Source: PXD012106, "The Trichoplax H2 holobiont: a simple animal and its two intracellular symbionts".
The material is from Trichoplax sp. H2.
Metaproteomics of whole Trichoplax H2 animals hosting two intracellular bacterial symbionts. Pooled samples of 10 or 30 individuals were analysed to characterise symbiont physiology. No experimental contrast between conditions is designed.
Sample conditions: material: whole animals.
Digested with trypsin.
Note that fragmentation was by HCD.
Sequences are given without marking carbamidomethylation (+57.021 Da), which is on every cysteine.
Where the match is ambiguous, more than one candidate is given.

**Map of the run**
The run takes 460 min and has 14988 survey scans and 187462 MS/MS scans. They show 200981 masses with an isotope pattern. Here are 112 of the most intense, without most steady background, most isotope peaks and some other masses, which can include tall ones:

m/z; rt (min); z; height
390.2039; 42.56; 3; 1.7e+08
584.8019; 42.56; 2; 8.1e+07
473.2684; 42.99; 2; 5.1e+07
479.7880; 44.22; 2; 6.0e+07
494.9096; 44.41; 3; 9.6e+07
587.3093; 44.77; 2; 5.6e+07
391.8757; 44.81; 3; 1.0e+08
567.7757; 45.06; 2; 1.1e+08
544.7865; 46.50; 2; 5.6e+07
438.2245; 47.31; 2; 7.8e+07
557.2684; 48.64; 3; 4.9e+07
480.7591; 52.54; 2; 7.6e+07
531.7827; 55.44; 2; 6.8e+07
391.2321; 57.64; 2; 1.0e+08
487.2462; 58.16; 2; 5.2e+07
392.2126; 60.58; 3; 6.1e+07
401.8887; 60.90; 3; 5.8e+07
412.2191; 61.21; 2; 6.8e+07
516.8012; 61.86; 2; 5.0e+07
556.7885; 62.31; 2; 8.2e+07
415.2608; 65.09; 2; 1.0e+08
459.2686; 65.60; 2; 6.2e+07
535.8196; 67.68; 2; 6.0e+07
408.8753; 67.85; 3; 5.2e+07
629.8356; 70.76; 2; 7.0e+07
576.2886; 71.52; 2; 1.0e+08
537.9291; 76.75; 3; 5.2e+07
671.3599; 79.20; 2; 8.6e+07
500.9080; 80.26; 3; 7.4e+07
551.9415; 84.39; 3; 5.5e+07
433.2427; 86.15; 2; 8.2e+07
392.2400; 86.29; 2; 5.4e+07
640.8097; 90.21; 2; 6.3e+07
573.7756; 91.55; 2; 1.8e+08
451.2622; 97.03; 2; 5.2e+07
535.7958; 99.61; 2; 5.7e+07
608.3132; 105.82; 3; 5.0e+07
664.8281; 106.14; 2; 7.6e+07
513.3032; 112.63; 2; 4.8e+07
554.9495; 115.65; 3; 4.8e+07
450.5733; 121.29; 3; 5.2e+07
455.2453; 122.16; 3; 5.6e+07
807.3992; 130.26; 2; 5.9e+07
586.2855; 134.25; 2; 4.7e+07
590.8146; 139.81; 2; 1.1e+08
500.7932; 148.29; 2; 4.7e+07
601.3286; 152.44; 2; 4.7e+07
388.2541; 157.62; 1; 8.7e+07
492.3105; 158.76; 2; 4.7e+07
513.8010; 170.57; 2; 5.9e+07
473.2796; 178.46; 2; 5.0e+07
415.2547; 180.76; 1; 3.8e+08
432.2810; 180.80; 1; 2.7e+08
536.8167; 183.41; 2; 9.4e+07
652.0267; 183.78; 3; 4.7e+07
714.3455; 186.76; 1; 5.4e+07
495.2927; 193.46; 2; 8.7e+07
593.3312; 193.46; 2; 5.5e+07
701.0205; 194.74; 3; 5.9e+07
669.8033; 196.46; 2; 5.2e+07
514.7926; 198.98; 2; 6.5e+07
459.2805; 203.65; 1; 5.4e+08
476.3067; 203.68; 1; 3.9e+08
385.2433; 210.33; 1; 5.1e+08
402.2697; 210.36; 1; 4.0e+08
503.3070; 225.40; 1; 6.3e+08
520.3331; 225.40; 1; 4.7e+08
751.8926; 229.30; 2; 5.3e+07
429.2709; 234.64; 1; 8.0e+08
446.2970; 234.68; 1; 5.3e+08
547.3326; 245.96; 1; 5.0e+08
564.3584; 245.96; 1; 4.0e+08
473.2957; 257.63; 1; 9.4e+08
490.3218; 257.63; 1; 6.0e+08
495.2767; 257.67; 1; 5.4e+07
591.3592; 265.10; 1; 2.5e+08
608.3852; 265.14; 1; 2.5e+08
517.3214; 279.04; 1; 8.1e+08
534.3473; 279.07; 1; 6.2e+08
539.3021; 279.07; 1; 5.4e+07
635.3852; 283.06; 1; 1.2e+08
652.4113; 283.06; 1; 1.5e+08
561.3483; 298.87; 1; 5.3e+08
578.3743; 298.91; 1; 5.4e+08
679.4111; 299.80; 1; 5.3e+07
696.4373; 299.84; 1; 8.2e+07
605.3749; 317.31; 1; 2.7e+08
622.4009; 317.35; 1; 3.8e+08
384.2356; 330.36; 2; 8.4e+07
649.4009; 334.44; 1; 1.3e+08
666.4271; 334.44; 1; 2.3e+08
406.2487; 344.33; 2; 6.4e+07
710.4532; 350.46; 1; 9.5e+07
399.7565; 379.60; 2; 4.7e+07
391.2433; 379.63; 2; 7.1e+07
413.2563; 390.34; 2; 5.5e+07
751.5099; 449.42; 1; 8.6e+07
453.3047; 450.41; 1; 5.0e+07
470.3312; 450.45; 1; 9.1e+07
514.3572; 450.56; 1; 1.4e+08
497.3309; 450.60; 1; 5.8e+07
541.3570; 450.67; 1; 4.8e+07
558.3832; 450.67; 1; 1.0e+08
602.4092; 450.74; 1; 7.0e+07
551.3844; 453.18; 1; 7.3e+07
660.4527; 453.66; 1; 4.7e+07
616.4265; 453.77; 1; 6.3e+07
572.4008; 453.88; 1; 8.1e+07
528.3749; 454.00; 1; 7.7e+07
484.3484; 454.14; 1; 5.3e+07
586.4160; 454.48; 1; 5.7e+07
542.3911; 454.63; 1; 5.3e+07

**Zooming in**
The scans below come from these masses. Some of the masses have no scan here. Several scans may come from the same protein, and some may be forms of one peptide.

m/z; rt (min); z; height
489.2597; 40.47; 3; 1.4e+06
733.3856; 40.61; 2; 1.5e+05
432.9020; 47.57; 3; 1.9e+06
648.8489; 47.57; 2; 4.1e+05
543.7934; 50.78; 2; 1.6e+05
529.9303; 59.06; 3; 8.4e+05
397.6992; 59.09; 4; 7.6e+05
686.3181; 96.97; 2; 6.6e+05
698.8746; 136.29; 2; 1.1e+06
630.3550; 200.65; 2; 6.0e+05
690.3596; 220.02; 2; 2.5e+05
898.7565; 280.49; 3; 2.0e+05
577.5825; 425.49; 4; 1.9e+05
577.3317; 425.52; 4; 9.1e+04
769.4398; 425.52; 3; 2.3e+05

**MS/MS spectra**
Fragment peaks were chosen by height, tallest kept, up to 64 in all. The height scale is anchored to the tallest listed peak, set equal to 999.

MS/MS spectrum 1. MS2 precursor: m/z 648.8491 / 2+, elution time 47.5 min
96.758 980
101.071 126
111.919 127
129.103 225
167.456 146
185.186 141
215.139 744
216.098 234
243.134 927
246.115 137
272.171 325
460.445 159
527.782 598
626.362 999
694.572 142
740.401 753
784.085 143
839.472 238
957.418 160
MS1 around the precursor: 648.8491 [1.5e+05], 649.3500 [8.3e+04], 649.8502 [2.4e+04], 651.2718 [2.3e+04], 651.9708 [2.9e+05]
Matched peaks:
  272.171 y_2 +PR
  626.362 y_5 +PEK
  740.401 y_6 +N
  839.472 y_7 +V
  527.782 y_9(2+) +SQ
  243.134 b_2 +IE
  215.139 a_2
  216.098 SQ internal
  101.071 immonium Q
Best hit: IESQVNPEKPR (confidence 99%)

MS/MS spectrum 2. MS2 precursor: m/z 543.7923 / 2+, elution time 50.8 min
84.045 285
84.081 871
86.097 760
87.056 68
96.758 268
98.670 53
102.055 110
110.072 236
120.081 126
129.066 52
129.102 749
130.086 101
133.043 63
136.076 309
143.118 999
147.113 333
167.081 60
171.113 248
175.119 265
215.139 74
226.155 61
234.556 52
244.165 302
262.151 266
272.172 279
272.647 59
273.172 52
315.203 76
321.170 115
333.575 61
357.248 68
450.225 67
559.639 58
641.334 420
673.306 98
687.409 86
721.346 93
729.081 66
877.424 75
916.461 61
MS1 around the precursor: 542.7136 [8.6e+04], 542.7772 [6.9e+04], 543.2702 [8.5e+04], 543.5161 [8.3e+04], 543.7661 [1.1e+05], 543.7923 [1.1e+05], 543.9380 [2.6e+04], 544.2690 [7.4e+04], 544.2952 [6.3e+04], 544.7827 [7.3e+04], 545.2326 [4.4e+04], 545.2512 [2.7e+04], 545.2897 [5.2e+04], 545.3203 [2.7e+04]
Matched peaks:
  147.113 y_1 +K
  244.165 y_2 +P
  357.248 y_3 +L
  687.409 y_6 +SKD
  916.461 y_8 +ND
  171.113 b_2 +GI
  129.102 y_1-18
  130.086 y_1-17
  226.155 y_2-18
  450.225 y_8-17(2+)
  143.118 a_2
  84.081 immonium K-17
  86.097 immonium L/I
  87.056 immonium N
Best hit: GINDSKDLPK (confidence 80%)

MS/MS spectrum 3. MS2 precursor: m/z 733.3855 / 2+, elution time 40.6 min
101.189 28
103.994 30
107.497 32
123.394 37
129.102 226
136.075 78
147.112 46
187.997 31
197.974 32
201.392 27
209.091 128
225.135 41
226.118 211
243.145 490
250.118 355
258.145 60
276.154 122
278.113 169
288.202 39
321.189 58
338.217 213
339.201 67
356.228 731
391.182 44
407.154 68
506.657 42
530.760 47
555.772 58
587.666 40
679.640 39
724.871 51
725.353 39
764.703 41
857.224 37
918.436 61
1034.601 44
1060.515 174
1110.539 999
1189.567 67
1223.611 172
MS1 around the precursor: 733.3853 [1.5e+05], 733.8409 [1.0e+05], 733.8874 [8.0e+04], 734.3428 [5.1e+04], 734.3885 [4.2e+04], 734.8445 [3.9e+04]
Matched peaks:
  147.112 y_1 +K
  276.154 y_2 +E
  1110.539 y_9
  555.772 y_9(2+)
  1223.611 y_10 +L
  243.145 b_2 +KN
  356.228 b_3 +L
  129.102 y_1-18
  258.145 y_2-18
  225.135 b_2-18
  226.118 b_2-17
  338.217 b_3-18
  339.201 b_3-17
  724.871 precursor-17(2+)
  136.075 immonium Y
Best hit: KNLPEYQVAFEK (confidence 90%)

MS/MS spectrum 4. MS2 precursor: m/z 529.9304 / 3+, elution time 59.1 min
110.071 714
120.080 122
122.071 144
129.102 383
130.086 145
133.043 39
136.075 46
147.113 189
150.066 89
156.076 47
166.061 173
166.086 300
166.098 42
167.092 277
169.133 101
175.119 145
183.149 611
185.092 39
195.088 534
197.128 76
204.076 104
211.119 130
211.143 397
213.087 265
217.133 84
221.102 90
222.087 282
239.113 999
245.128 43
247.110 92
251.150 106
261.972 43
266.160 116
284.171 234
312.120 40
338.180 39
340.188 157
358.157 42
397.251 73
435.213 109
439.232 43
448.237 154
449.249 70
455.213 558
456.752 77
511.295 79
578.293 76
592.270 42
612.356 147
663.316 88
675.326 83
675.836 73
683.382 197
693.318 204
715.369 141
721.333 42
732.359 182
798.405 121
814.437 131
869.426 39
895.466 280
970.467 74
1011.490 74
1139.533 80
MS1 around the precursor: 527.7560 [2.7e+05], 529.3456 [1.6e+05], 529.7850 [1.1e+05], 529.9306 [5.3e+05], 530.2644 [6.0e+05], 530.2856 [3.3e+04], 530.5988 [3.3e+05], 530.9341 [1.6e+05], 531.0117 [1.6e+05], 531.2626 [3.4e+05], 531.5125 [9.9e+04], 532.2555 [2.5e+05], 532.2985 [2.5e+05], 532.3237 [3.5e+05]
Matched peaks:
  147.113 y_1 +K
  284.171 y_2 +H
  397.251 y_3 +L
  511.295 y_4 +N
  612.356 y_5 +T
  683.382 y_6 +A
  798.405 y_7 +D
  895.466 y_8 +P
  448.237 y_8(2+)
  1139.533 y_10 +ED
  675.326 y_12(2+) +PL
  239.113 b_2 +TH
  449.249 b_4 +PL
  578.293 b_5 +E
  693.318 b_6 +D
  721.333 b_13(2+)
  129.102 y_1-18
  130.086 y_1-17
  266.160 y_2-18
  439.232 y_8-18(2+)
  221.102 b_2-18
  211.119 a_2
  340.188 PLE internal
  455.213 PLED internal
  110.071 immonium H
Best hit: THPLEDPDATNLHK (confidence 99%)

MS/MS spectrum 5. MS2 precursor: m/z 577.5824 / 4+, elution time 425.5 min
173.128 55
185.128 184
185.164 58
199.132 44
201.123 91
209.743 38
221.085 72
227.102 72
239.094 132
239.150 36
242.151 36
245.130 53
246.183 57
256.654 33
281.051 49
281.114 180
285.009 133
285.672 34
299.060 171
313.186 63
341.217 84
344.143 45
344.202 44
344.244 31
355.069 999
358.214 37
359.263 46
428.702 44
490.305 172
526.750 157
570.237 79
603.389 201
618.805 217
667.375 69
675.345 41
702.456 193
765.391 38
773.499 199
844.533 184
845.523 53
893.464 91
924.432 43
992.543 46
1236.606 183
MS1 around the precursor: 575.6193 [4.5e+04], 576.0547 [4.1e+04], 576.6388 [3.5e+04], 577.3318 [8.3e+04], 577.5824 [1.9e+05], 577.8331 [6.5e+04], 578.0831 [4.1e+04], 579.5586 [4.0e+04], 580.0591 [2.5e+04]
Matched peaks:
  246.183 y_2 +VK
  359.263 y_3 +I
  490.305 y_4 +M
  603.389 y_5 +I
  702.456 y_6 +V
  773.499 y_7 +A
  844.533 y_8 +A
  185.128 b_2 +AL
  313.186 b_3 +Q
  667.375 b_6 +KPE
  893.464 b_8 +PE
  992.543 b_9 +V
  1236.606 b_11 +ED
  618.805 b_11(2+)
  675.345 b_12(2+) +L
  242.151 AAV internal
  344.143 VED internal
  344.202 VIM internal
  358.214 IMI internal
  570.237 PEVED internal
Best hit: ALQKPEPEVEDLLAAVIMIVK at M+1 (confidence 99%)

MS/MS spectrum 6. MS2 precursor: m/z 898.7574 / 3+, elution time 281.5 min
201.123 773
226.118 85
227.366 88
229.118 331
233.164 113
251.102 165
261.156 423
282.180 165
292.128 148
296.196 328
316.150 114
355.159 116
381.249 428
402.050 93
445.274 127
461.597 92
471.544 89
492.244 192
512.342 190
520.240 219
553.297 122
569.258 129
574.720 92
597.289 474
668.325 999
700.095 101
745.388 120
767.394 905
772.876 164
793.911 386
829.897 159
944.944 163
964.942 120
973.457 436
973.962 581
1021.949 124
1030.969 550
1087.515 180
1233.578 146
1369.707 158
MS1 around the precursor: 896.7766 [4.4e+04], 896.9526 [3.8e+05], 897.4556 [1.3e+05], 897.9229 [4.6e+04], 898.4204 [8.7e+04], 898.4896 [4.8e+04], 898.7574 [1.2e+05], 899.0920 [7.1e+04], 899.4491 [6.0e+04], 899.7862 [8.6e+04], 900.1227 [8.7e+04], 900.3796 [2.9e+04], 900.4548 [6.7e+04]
Matched peaks: no assignments
Best hit: unidentified

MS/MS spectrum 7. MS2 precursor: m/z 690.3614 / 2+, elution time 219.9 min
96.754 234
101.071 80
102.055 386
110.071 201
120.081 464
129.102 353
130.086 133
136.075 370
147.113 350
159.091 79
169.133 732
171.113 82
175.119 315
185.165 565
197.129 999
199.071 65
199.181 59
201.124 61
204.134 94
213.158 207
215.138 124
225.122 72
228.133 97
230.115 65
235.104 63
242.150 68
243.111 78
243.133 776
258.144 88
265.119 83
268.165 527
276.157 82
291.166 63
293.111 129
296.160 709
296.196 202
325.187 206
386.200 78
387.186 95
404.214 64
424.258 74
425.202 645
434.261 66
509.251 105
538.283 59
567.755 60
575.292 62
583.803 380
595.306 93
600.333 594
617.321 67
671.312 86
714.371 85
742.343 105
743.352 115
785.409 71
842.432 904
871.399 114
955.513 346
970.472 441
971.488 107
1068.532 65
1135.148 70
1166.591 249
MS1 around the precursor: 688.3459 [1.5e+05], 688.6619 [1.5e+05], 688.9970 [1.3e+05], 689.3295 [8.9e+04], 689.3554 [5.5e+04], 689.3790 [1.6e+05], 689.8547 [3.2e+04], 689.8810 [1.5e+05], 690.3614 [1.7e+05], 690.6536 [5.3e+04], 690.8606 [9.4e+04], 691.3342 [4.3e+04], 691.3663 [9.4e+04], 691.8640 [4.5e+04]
Matched peaks:
  147.113 y_1 +K
  276.157 y_2 +E
  404.214 y_3 +Q
  600.333 y_5 +PV
  714.371 y_6 +N
  785.409 y_7 +A
  842.432 y_8 +G
  955.513 y_9 +L
  296.160 b_3 +(-17.03)-QAI
  425.202 b_4 +E
  538.283 b_5 +L
  595.306 b_6 +G
  129.102 y_1-18
  130.086 y_1-17
  258.144 y_2-18
  386.200 y_3-18
  387.186 y_3-17
  268.165 a_3
  242.150 LGA internal
  325.187 PVQ internal
  101.071 immonium Q
  102.055 immonium E
Best hit: (-17.03)-QAIELGANPVQEK (confidence 99%)

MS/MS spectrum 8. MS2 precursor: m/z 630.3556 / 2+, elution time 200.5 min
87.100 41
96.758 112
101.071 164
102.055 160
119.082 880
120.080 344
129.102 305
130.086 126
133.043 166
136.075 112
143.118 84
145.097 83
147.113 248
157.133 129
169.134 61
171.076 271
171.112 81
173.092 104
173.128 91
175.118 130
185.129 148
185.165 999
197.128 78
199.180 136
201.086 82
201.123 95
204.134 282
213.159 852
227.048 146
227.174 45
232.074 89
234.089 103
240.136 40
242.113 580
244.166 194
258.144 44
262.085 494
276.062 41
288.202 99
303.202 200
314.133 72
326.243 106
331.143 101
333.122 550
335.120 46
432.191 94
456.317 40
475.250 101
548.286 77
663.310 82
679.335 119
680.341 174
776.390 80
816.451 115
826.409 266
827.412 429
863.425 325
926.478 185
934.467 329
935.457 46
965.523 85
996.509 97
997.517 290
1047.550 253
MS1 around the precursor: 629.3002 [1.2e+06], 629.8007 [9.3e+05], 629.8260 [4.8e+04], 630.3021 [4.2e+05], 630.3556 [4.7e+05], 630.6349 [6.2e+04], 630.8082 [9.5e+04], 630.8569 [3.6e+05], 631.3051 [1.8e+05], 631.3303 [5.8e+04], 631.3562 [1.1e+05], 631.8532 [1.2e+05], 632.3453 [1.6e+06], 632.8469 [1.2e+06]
Matched peaks:
  147.113 y_1 +K
  548.286 y_4 +CLQ
  663.310 y_5 +D
  776.390 y_6 +L
  863.425 y_7 +S
  934.467 y_8 +A
  1047.550 y_9 +I
  213.159 b_2 +IV
  326.243 b_3 +I
  129.102 y_1-18
  130.086 y_1-17
  258.144 y_2-17
  185.165 a_2
  101.071 immonium Q
  133.043 immonium C(cam)
Best hit: IVIASLDCLQK (confidence 99%)
Probable second peptide in the scan: TCAVFGFGDVGK/2 at m/z 629.30, with y_2 204.134, b_2 262.085, y_3 303.202, b_3 333.122, b_4 432.191, y_5 475.250, y_7 679.335, y_8 826.409, y_10 996.509

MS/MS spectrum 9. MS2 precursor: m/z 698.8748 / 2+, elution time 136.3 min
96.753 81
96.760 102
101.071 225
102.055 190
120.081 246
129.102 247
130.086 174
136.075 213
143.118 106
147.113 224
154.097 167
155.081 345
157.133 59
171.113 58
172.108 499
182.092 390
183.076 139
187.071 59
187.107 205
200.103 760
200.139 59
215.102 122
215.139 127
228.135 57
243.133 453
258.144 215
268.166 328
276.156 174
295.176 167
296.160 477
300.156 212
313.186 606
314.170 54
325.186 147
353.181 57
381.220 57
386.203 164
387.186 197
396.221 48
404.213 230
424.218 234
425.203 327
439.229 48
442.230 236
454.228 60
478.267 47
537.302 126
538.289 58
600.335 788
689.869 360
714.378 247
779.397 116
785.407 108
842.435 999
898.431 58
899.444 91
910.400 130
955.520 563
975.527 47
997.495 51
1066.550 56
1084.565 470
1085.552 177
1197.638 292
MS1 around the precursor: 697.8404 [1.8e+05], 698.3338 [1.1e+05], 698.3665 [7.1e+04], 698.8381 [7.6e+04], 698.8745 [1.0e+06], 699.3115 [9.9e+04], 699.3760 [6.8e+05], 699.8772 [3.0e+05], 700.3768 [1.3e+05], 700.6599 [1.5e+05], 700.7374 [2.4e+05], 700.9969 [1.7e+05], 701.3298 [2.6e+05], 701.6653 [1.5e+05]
Relative to scan 7, this peptide measures about 17.03 Da heavier. Recurring here: that scan's y_1, y_2, y_3, y_5, y_6, y_7, y_8 and y_9. Moved by the same mass: scan 7's b_3 to 313.186, b_4 to 442.230.
Matched peaks:
  147.113 y_1 +K
  276.156 y_2 +E
  404.213 y_3 +Q
  600.335 y_5 +PV
  714.378 y_6 +N
  785.407 y_7 +A
  842.435 y_8 +G
  955.520 y_9 +L
  478.267 y_9(2+)
  1084.565 y_10 +E
  1197.638 y_11 +I
  200.103 b_2 +QA
  313.186 b_3 +I
  442.230 b_4 +E
  129.102 y_1-18
  130.086 y_1-17
  258.144 y_2-18
  386.203 y_3-18
  387.186 y_3-17
  1066.550 y_10-18
  182.092 b_2-18
  183.076 b_2-17
  295.176 b_3-18
  296.160 b_3-17
  424.218 b_4-18
  425.203 b_4-17
  537.302 b_5-18
  538.289 b_5-17
  779.397 b_8-18
  975.527 b_10-18
  101.071 a_1
  172.108 a_2
  689.869 precursor-18(2+)
  143.118 LG-28 internal
  171.113 LG internal
  200.139 VQ-28 internal
  215.139 IE-28 internal
  228.135 VQ internal
  243.133 IE internal
  300.156 ELG internal
  314.170 AIE internal
  325.186 PVQ internal
  439.229 NPVQ internal
  454.228 PVQE internal
  102.055 immonium E
Best hit: QAIELGANPVQEK (confidence 99%)

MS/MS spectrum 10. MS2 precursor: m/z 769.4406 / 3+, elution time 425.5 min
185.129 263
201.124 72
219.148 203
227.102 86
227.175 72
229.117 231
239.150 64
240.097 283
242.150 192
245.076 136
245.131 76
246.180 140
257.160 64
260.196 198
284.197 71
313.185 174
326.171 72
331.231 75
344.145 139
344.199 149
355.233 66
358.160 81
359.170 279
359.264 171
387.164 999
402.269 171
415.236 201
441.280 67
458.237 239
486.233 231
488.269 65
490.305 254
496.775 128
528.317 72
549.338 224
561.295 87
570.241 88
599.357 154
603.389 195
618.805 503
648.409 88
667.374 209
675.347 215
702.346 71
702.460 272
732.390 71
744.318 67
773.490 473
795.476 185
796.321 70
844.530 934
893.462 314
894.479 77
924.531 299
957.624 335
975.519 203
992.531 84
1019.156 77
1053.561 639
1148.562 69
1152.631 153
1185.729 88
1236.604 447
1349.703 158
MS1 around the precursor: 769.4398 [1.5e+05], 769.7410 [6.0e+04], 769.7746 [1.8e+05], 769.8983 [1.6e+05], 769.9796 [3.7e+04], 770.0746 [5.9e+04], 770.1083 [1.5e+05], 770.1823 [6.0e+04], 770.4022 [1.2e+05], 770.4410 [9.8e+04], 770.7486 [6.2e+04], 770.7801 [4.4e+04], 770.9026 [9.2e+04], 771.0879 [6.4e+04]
Matched peaks:
  246.180 y_2 +VK
  359.264 y_3 +I
  490.305 y_4 +M
  603.389 y_5 +I
  702.460 y_6 +V
  773.490 y_7 +A
  844.530 y_8 +A
  957.624 y_9 +L
  1185.729 y_11 +DL
  185.129 b_2 +AL
  313.185 b_3 +Q
  441.280 b_4 +K
  667.374 b_6 +PE
  893.462 b_8 +PE
  992.531 b_9 +V
  496.775 b_9(2+)
  561.295 b_10(2+) +E
  1236.604 b_11 +D
  618.805 b_11(2+)
  1349.703 b_12 +L
  675.347 b_12(2+)
  975.519 b_9-17
  201.124 EV-28 internal
  227.102 PE internal
  227.175 LL internal
  229.117 EV internal
  242.150 LQ internal
  245.076 ED internal
  245.131 IM internal
  257.160 QK internal
  284.197 AVI internal
  326.171 PEV internal
  344.145 VED internal
  344.199 VIM internal
  355.233 LAAV internal
  358.160 EVE internal
  415.236 AVIM internal
  570.241 PEVED internal
Best hit: ALQKPEPEVEDLLAAVIMIVK (confidence 99%)

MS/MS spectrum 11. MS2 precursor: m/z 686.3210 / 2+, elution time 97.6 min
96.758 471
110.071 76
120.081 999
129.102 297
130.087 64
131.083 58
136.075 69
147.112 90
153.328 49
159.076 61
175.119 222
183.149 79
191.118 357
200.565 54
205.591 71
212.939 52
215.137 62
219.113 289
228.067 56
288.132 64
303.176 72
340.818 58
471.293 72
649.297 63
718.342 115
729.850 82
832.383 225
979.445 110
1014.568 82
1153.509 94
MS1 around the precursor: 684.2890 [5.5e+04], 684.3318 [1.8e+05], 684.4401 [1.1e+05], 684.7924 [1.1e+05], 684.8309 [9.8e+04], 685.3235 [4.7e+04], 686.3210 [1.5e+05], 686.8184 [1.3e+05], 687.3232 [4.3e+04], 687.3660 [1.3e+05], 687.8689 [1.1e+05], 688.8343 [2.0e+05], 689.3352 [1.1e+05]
Matched peaks:
  175.119 y_1 +R
  303.176 y_2 +Q
  718.342 y_6
  832.383 y_7 +N
  979.445 y_8 +F
  1153.509 y_10 +SS
  219.113 b_2 +FA
  288.132 b_3-18
  191.118 a_2
  159.076 AS internal
  120.081 immonium F
Best hit: FASSFNSNDVQR (confidence 99%)

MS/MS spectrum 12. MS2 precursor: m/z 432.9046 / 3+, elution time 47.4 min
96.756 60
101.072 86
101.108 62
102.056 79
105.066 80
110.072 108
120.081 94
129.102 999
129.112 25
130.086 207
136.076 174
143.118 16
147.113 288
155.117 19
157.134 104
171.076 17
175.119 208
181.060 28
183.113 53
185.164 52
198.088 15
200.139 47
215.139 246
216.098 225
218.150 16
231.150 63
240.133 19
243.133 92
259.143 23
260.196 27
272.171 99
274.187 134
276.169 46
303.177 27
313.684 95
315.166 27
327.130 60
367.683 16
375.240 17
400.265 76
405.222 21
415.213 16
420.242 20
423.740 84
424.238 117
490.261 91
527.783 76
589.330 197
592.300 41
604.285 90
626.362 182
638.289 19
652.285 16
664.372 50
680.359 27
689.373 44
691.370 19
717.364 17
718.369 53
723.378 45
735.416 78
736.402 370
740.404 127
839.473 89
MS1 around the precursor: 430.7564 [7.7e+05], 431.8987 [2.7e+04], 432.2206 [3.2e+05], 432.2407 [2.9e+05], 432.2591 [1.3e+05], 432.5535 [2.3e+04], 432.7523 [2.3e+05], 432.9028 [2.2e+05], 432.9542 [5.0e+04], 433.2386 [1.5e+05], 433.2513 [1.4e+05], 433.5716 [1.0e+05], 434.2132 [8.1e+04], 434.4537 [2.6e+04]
Same neutral mass as scan 1, in a different charge state and at about the same time. Shared peaks include scan 1's b_2, y_2, y_5, y_6, y_7 and y_9(2+).
Matched peaks:
  175.119 y_1 +R
  272.171 y_2 +P
  400.265 y_3 +K
  626.362 y_5 +PE
  313.684 y_5(2+)
  740.404 y_6 +N
  839.473 y_7 +V
  420.242 y_7(2+)
  527.783 y_9(2+) +SQ
  592.300 y_10(2+) +E
  243.133 b_2 +IE
  723.378 y_6-17
  215.139 a_2
  315.166 SQV internal
  101.072 immonium Q
  101.108 immonium K
  102.056 immonium E
  129.112 immonium R
Best hit: IESQVNPEKPR (confidence 90%)

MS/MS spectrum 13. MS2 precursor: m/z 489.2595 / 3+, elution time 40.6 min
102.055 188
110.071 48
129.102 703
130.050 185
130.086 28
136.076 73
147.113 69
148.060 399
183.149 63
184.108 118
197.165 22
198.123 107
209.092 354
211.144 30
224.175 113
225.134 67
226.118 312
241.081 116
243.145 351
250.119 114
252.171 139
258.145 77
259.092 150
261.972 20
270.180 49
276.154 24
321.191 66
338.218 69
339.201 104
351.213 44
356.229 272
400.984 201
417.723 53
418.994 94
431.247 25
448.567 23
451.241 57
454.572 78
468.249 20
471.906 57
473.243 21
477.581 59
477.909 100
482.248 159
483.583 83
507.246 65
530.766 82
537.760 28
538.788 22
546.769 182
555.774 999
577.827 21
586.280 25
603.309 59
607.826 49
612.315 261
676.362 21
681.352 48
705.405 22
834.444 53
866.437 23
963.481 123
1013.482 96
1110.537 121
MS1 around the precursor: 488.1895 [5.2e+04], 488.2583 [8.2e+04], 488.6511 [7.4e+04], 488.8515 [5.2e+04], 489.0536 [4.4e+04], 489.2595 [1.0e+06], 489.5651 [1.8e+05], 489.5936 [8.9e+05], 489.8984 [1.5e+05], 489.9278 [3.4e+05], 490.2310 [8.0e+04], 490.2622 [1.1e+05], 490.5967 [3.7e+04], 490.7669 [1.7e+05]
Same neutral mass as scan 3, at another charge and at about the same time. Shared peaks include scan 3's b_2, b_3, y_1, y_2, y_9 and y_9(2+).
Matched peaks:
  147.113 y_1 +K
  276.154 y_2 +E
  1013.482 y_8
  507.246 y_8(2+)
  1110.537 y_9 +P
  555.774 y_9(2+)
  612.315 y_10(2+) +L
  243.145 b_2 +KN
  356.229 b_3 +L
  129.102 y_1-18
  130.086 y_1-17
  258.145 y_2-18
  866.437 y_7-18
  546.769 y_9-18(2+)
  603.309 y_10-18(2+)
  225.134 b_2-18
  226.118 b_2-17
  338.218 b_3-18
  339.201 b_3-17
  483.583 precursor-17(3+)
  183.149 LP-28 internal
  211.144 LP internal
  102.055 immonium E
  136.076 immonium Y
Best hit: KNLPEYQVAFEK (confidence 85%)

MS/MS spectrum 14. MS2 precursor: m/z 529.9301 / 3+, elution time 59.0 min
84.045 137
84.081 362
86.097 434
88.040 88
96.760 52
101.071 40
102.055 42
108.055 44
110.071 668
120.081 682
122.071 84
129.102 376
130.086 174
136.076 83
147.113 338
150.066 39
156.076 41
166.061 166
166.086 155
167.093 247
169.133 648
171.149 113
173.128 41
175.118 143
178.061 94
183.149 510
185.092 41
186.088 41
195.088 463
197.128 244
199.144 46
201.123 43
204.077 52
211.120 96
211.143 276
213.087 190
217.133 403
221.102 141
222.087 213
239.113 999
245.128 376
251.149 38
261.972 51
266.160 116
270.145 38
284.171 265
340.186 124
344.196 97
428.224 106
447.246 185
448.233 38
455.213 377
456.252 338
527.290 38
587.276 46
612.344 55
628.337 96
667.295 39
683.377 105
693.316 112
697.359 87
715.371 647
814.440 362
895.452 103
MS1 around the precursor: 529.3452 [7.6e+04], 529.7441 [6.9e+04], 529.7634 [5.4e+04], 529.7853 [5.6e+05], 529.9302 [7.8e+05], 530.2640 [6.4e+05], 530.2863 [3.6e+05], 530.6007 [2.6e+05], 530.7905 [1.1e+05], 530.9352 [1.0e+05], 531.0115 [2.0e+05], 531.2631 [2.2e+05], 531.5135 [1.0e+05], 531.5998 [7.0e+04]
Same precursor as scan 4 and at about the same time. Recurring here: that scan's b_2, b_6, y_1, y_2, y_5, y_6, y_8 and y_8(2+).
Matched peaks:
  147.113 y_1 +K
  284.171 y_2 +H
  612.344 y_5 +TNL
  683.377 y_6 +A
  895.452 y_8 +PD
  448.233 y_8(2+)
  239.113 b_2 +TH
  693.316 b_6
  129.102 y_1-18
  130.086 y_1-17
  266.160 y_2-18
  221.102 b_2-18
  211.120 a_2
  340.186 PLE internal
  455.213 PLED internal
  667.295 PLEDPD internal
  84.045 immonium E-18
  84.081 immonium K-17
  86.097 immonium L/I
  88.040 immonium D
  102.055 immonium E
  110.071 immonium H
Best hit: THPLEDPDATNLHK (confidence 90%)
Probable second peptide in the scan: FPVSTVSGHK/2 at m/z 529.79, with b_2 245.128, b_3 344.196, y_4 428.224, y_5 527.290, y_6 628.337, y_7 715.371, y_8 814.440

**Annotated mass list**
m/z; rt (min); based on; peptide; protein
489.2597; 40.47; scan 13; KNLPEYQVAFEK; AAA+ ATPase domain-containing protein (B3RM51)
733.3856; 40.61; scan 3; KNLPEYQVAFEK; AAA+ ATPase domain-containing protein (B3RM51)
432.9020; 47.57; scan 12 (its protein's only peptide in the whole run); IESQVNPEKPR; Selenoprotein H (B3RYG8) (rests on one peptide)
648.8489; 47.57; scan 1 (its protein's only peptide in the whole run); IESQVNPEKPR; Selenoprotein H (B3RYG8) (rests on one peptide)
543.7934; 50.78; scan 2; GINDSKDLPK (uncertain); SEC7 domain-containing protein (B3S0X5), if the peptide is right
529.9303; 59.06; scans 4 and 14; THPLEDPDATNLHK; SEC7 domain-containing protein (B3S0X5)
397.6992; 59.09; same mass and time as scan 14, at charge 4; THPLEDPDATNLHK; SEC7 domain-containing protein (B3S0X5)
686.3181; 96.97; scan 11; FASSFNSNDVQR; SEC7 domain-containing protein (B3S0X5)
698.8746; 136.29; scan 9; QAIELGANPVQEK; SEC7 domain-containing protein (B3S0X5)
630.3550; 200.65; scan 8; IVIASLDCLQK; SEC7 domain-containing protein (B3S0X5)
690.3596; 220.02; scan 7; (-17.03)-QAIELGANPVQEK; SEC7 domain-containing protein (B3S0X5)
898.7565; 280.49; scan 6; unknown; -
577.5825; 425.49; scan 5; ALQKPEPEVEDLLAAVIMIVK at M+1; AAA+ ATPase domain-containing protein (B3RM51)
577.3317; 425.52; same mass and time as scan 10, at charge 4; ALQKPEPEVEDLLAAVIMIVK; AAA+ ATPase domain-containing protein (B3RM51)
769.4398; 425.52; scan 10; ALQKPEPEVEDLLAAVIMIVK; AAA+ ATPase domain-containing protein (B3RM51)

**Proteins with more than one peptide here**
- Scans 3, 5, 10 and 13: 2 peptides of AAA+ ATPase domain-containing protein (TRIADDRAFT_19158, B3RM51, Trichoplax adhaerens). These scans cover residues 924-935 and 964-984 of its 1519 residues.
- Scans 4, 7, 8, 9, 11 and 14: 4 peptides of SEC7 domain-containing protein (TRIADDRAFT_36208, B3S0X5, Trichoplax adhaerens). These scans cover residues 92-102, 600-612, 1064-1077 and 1655-1666 of its 1807 residues. Scan 2 may belong here too.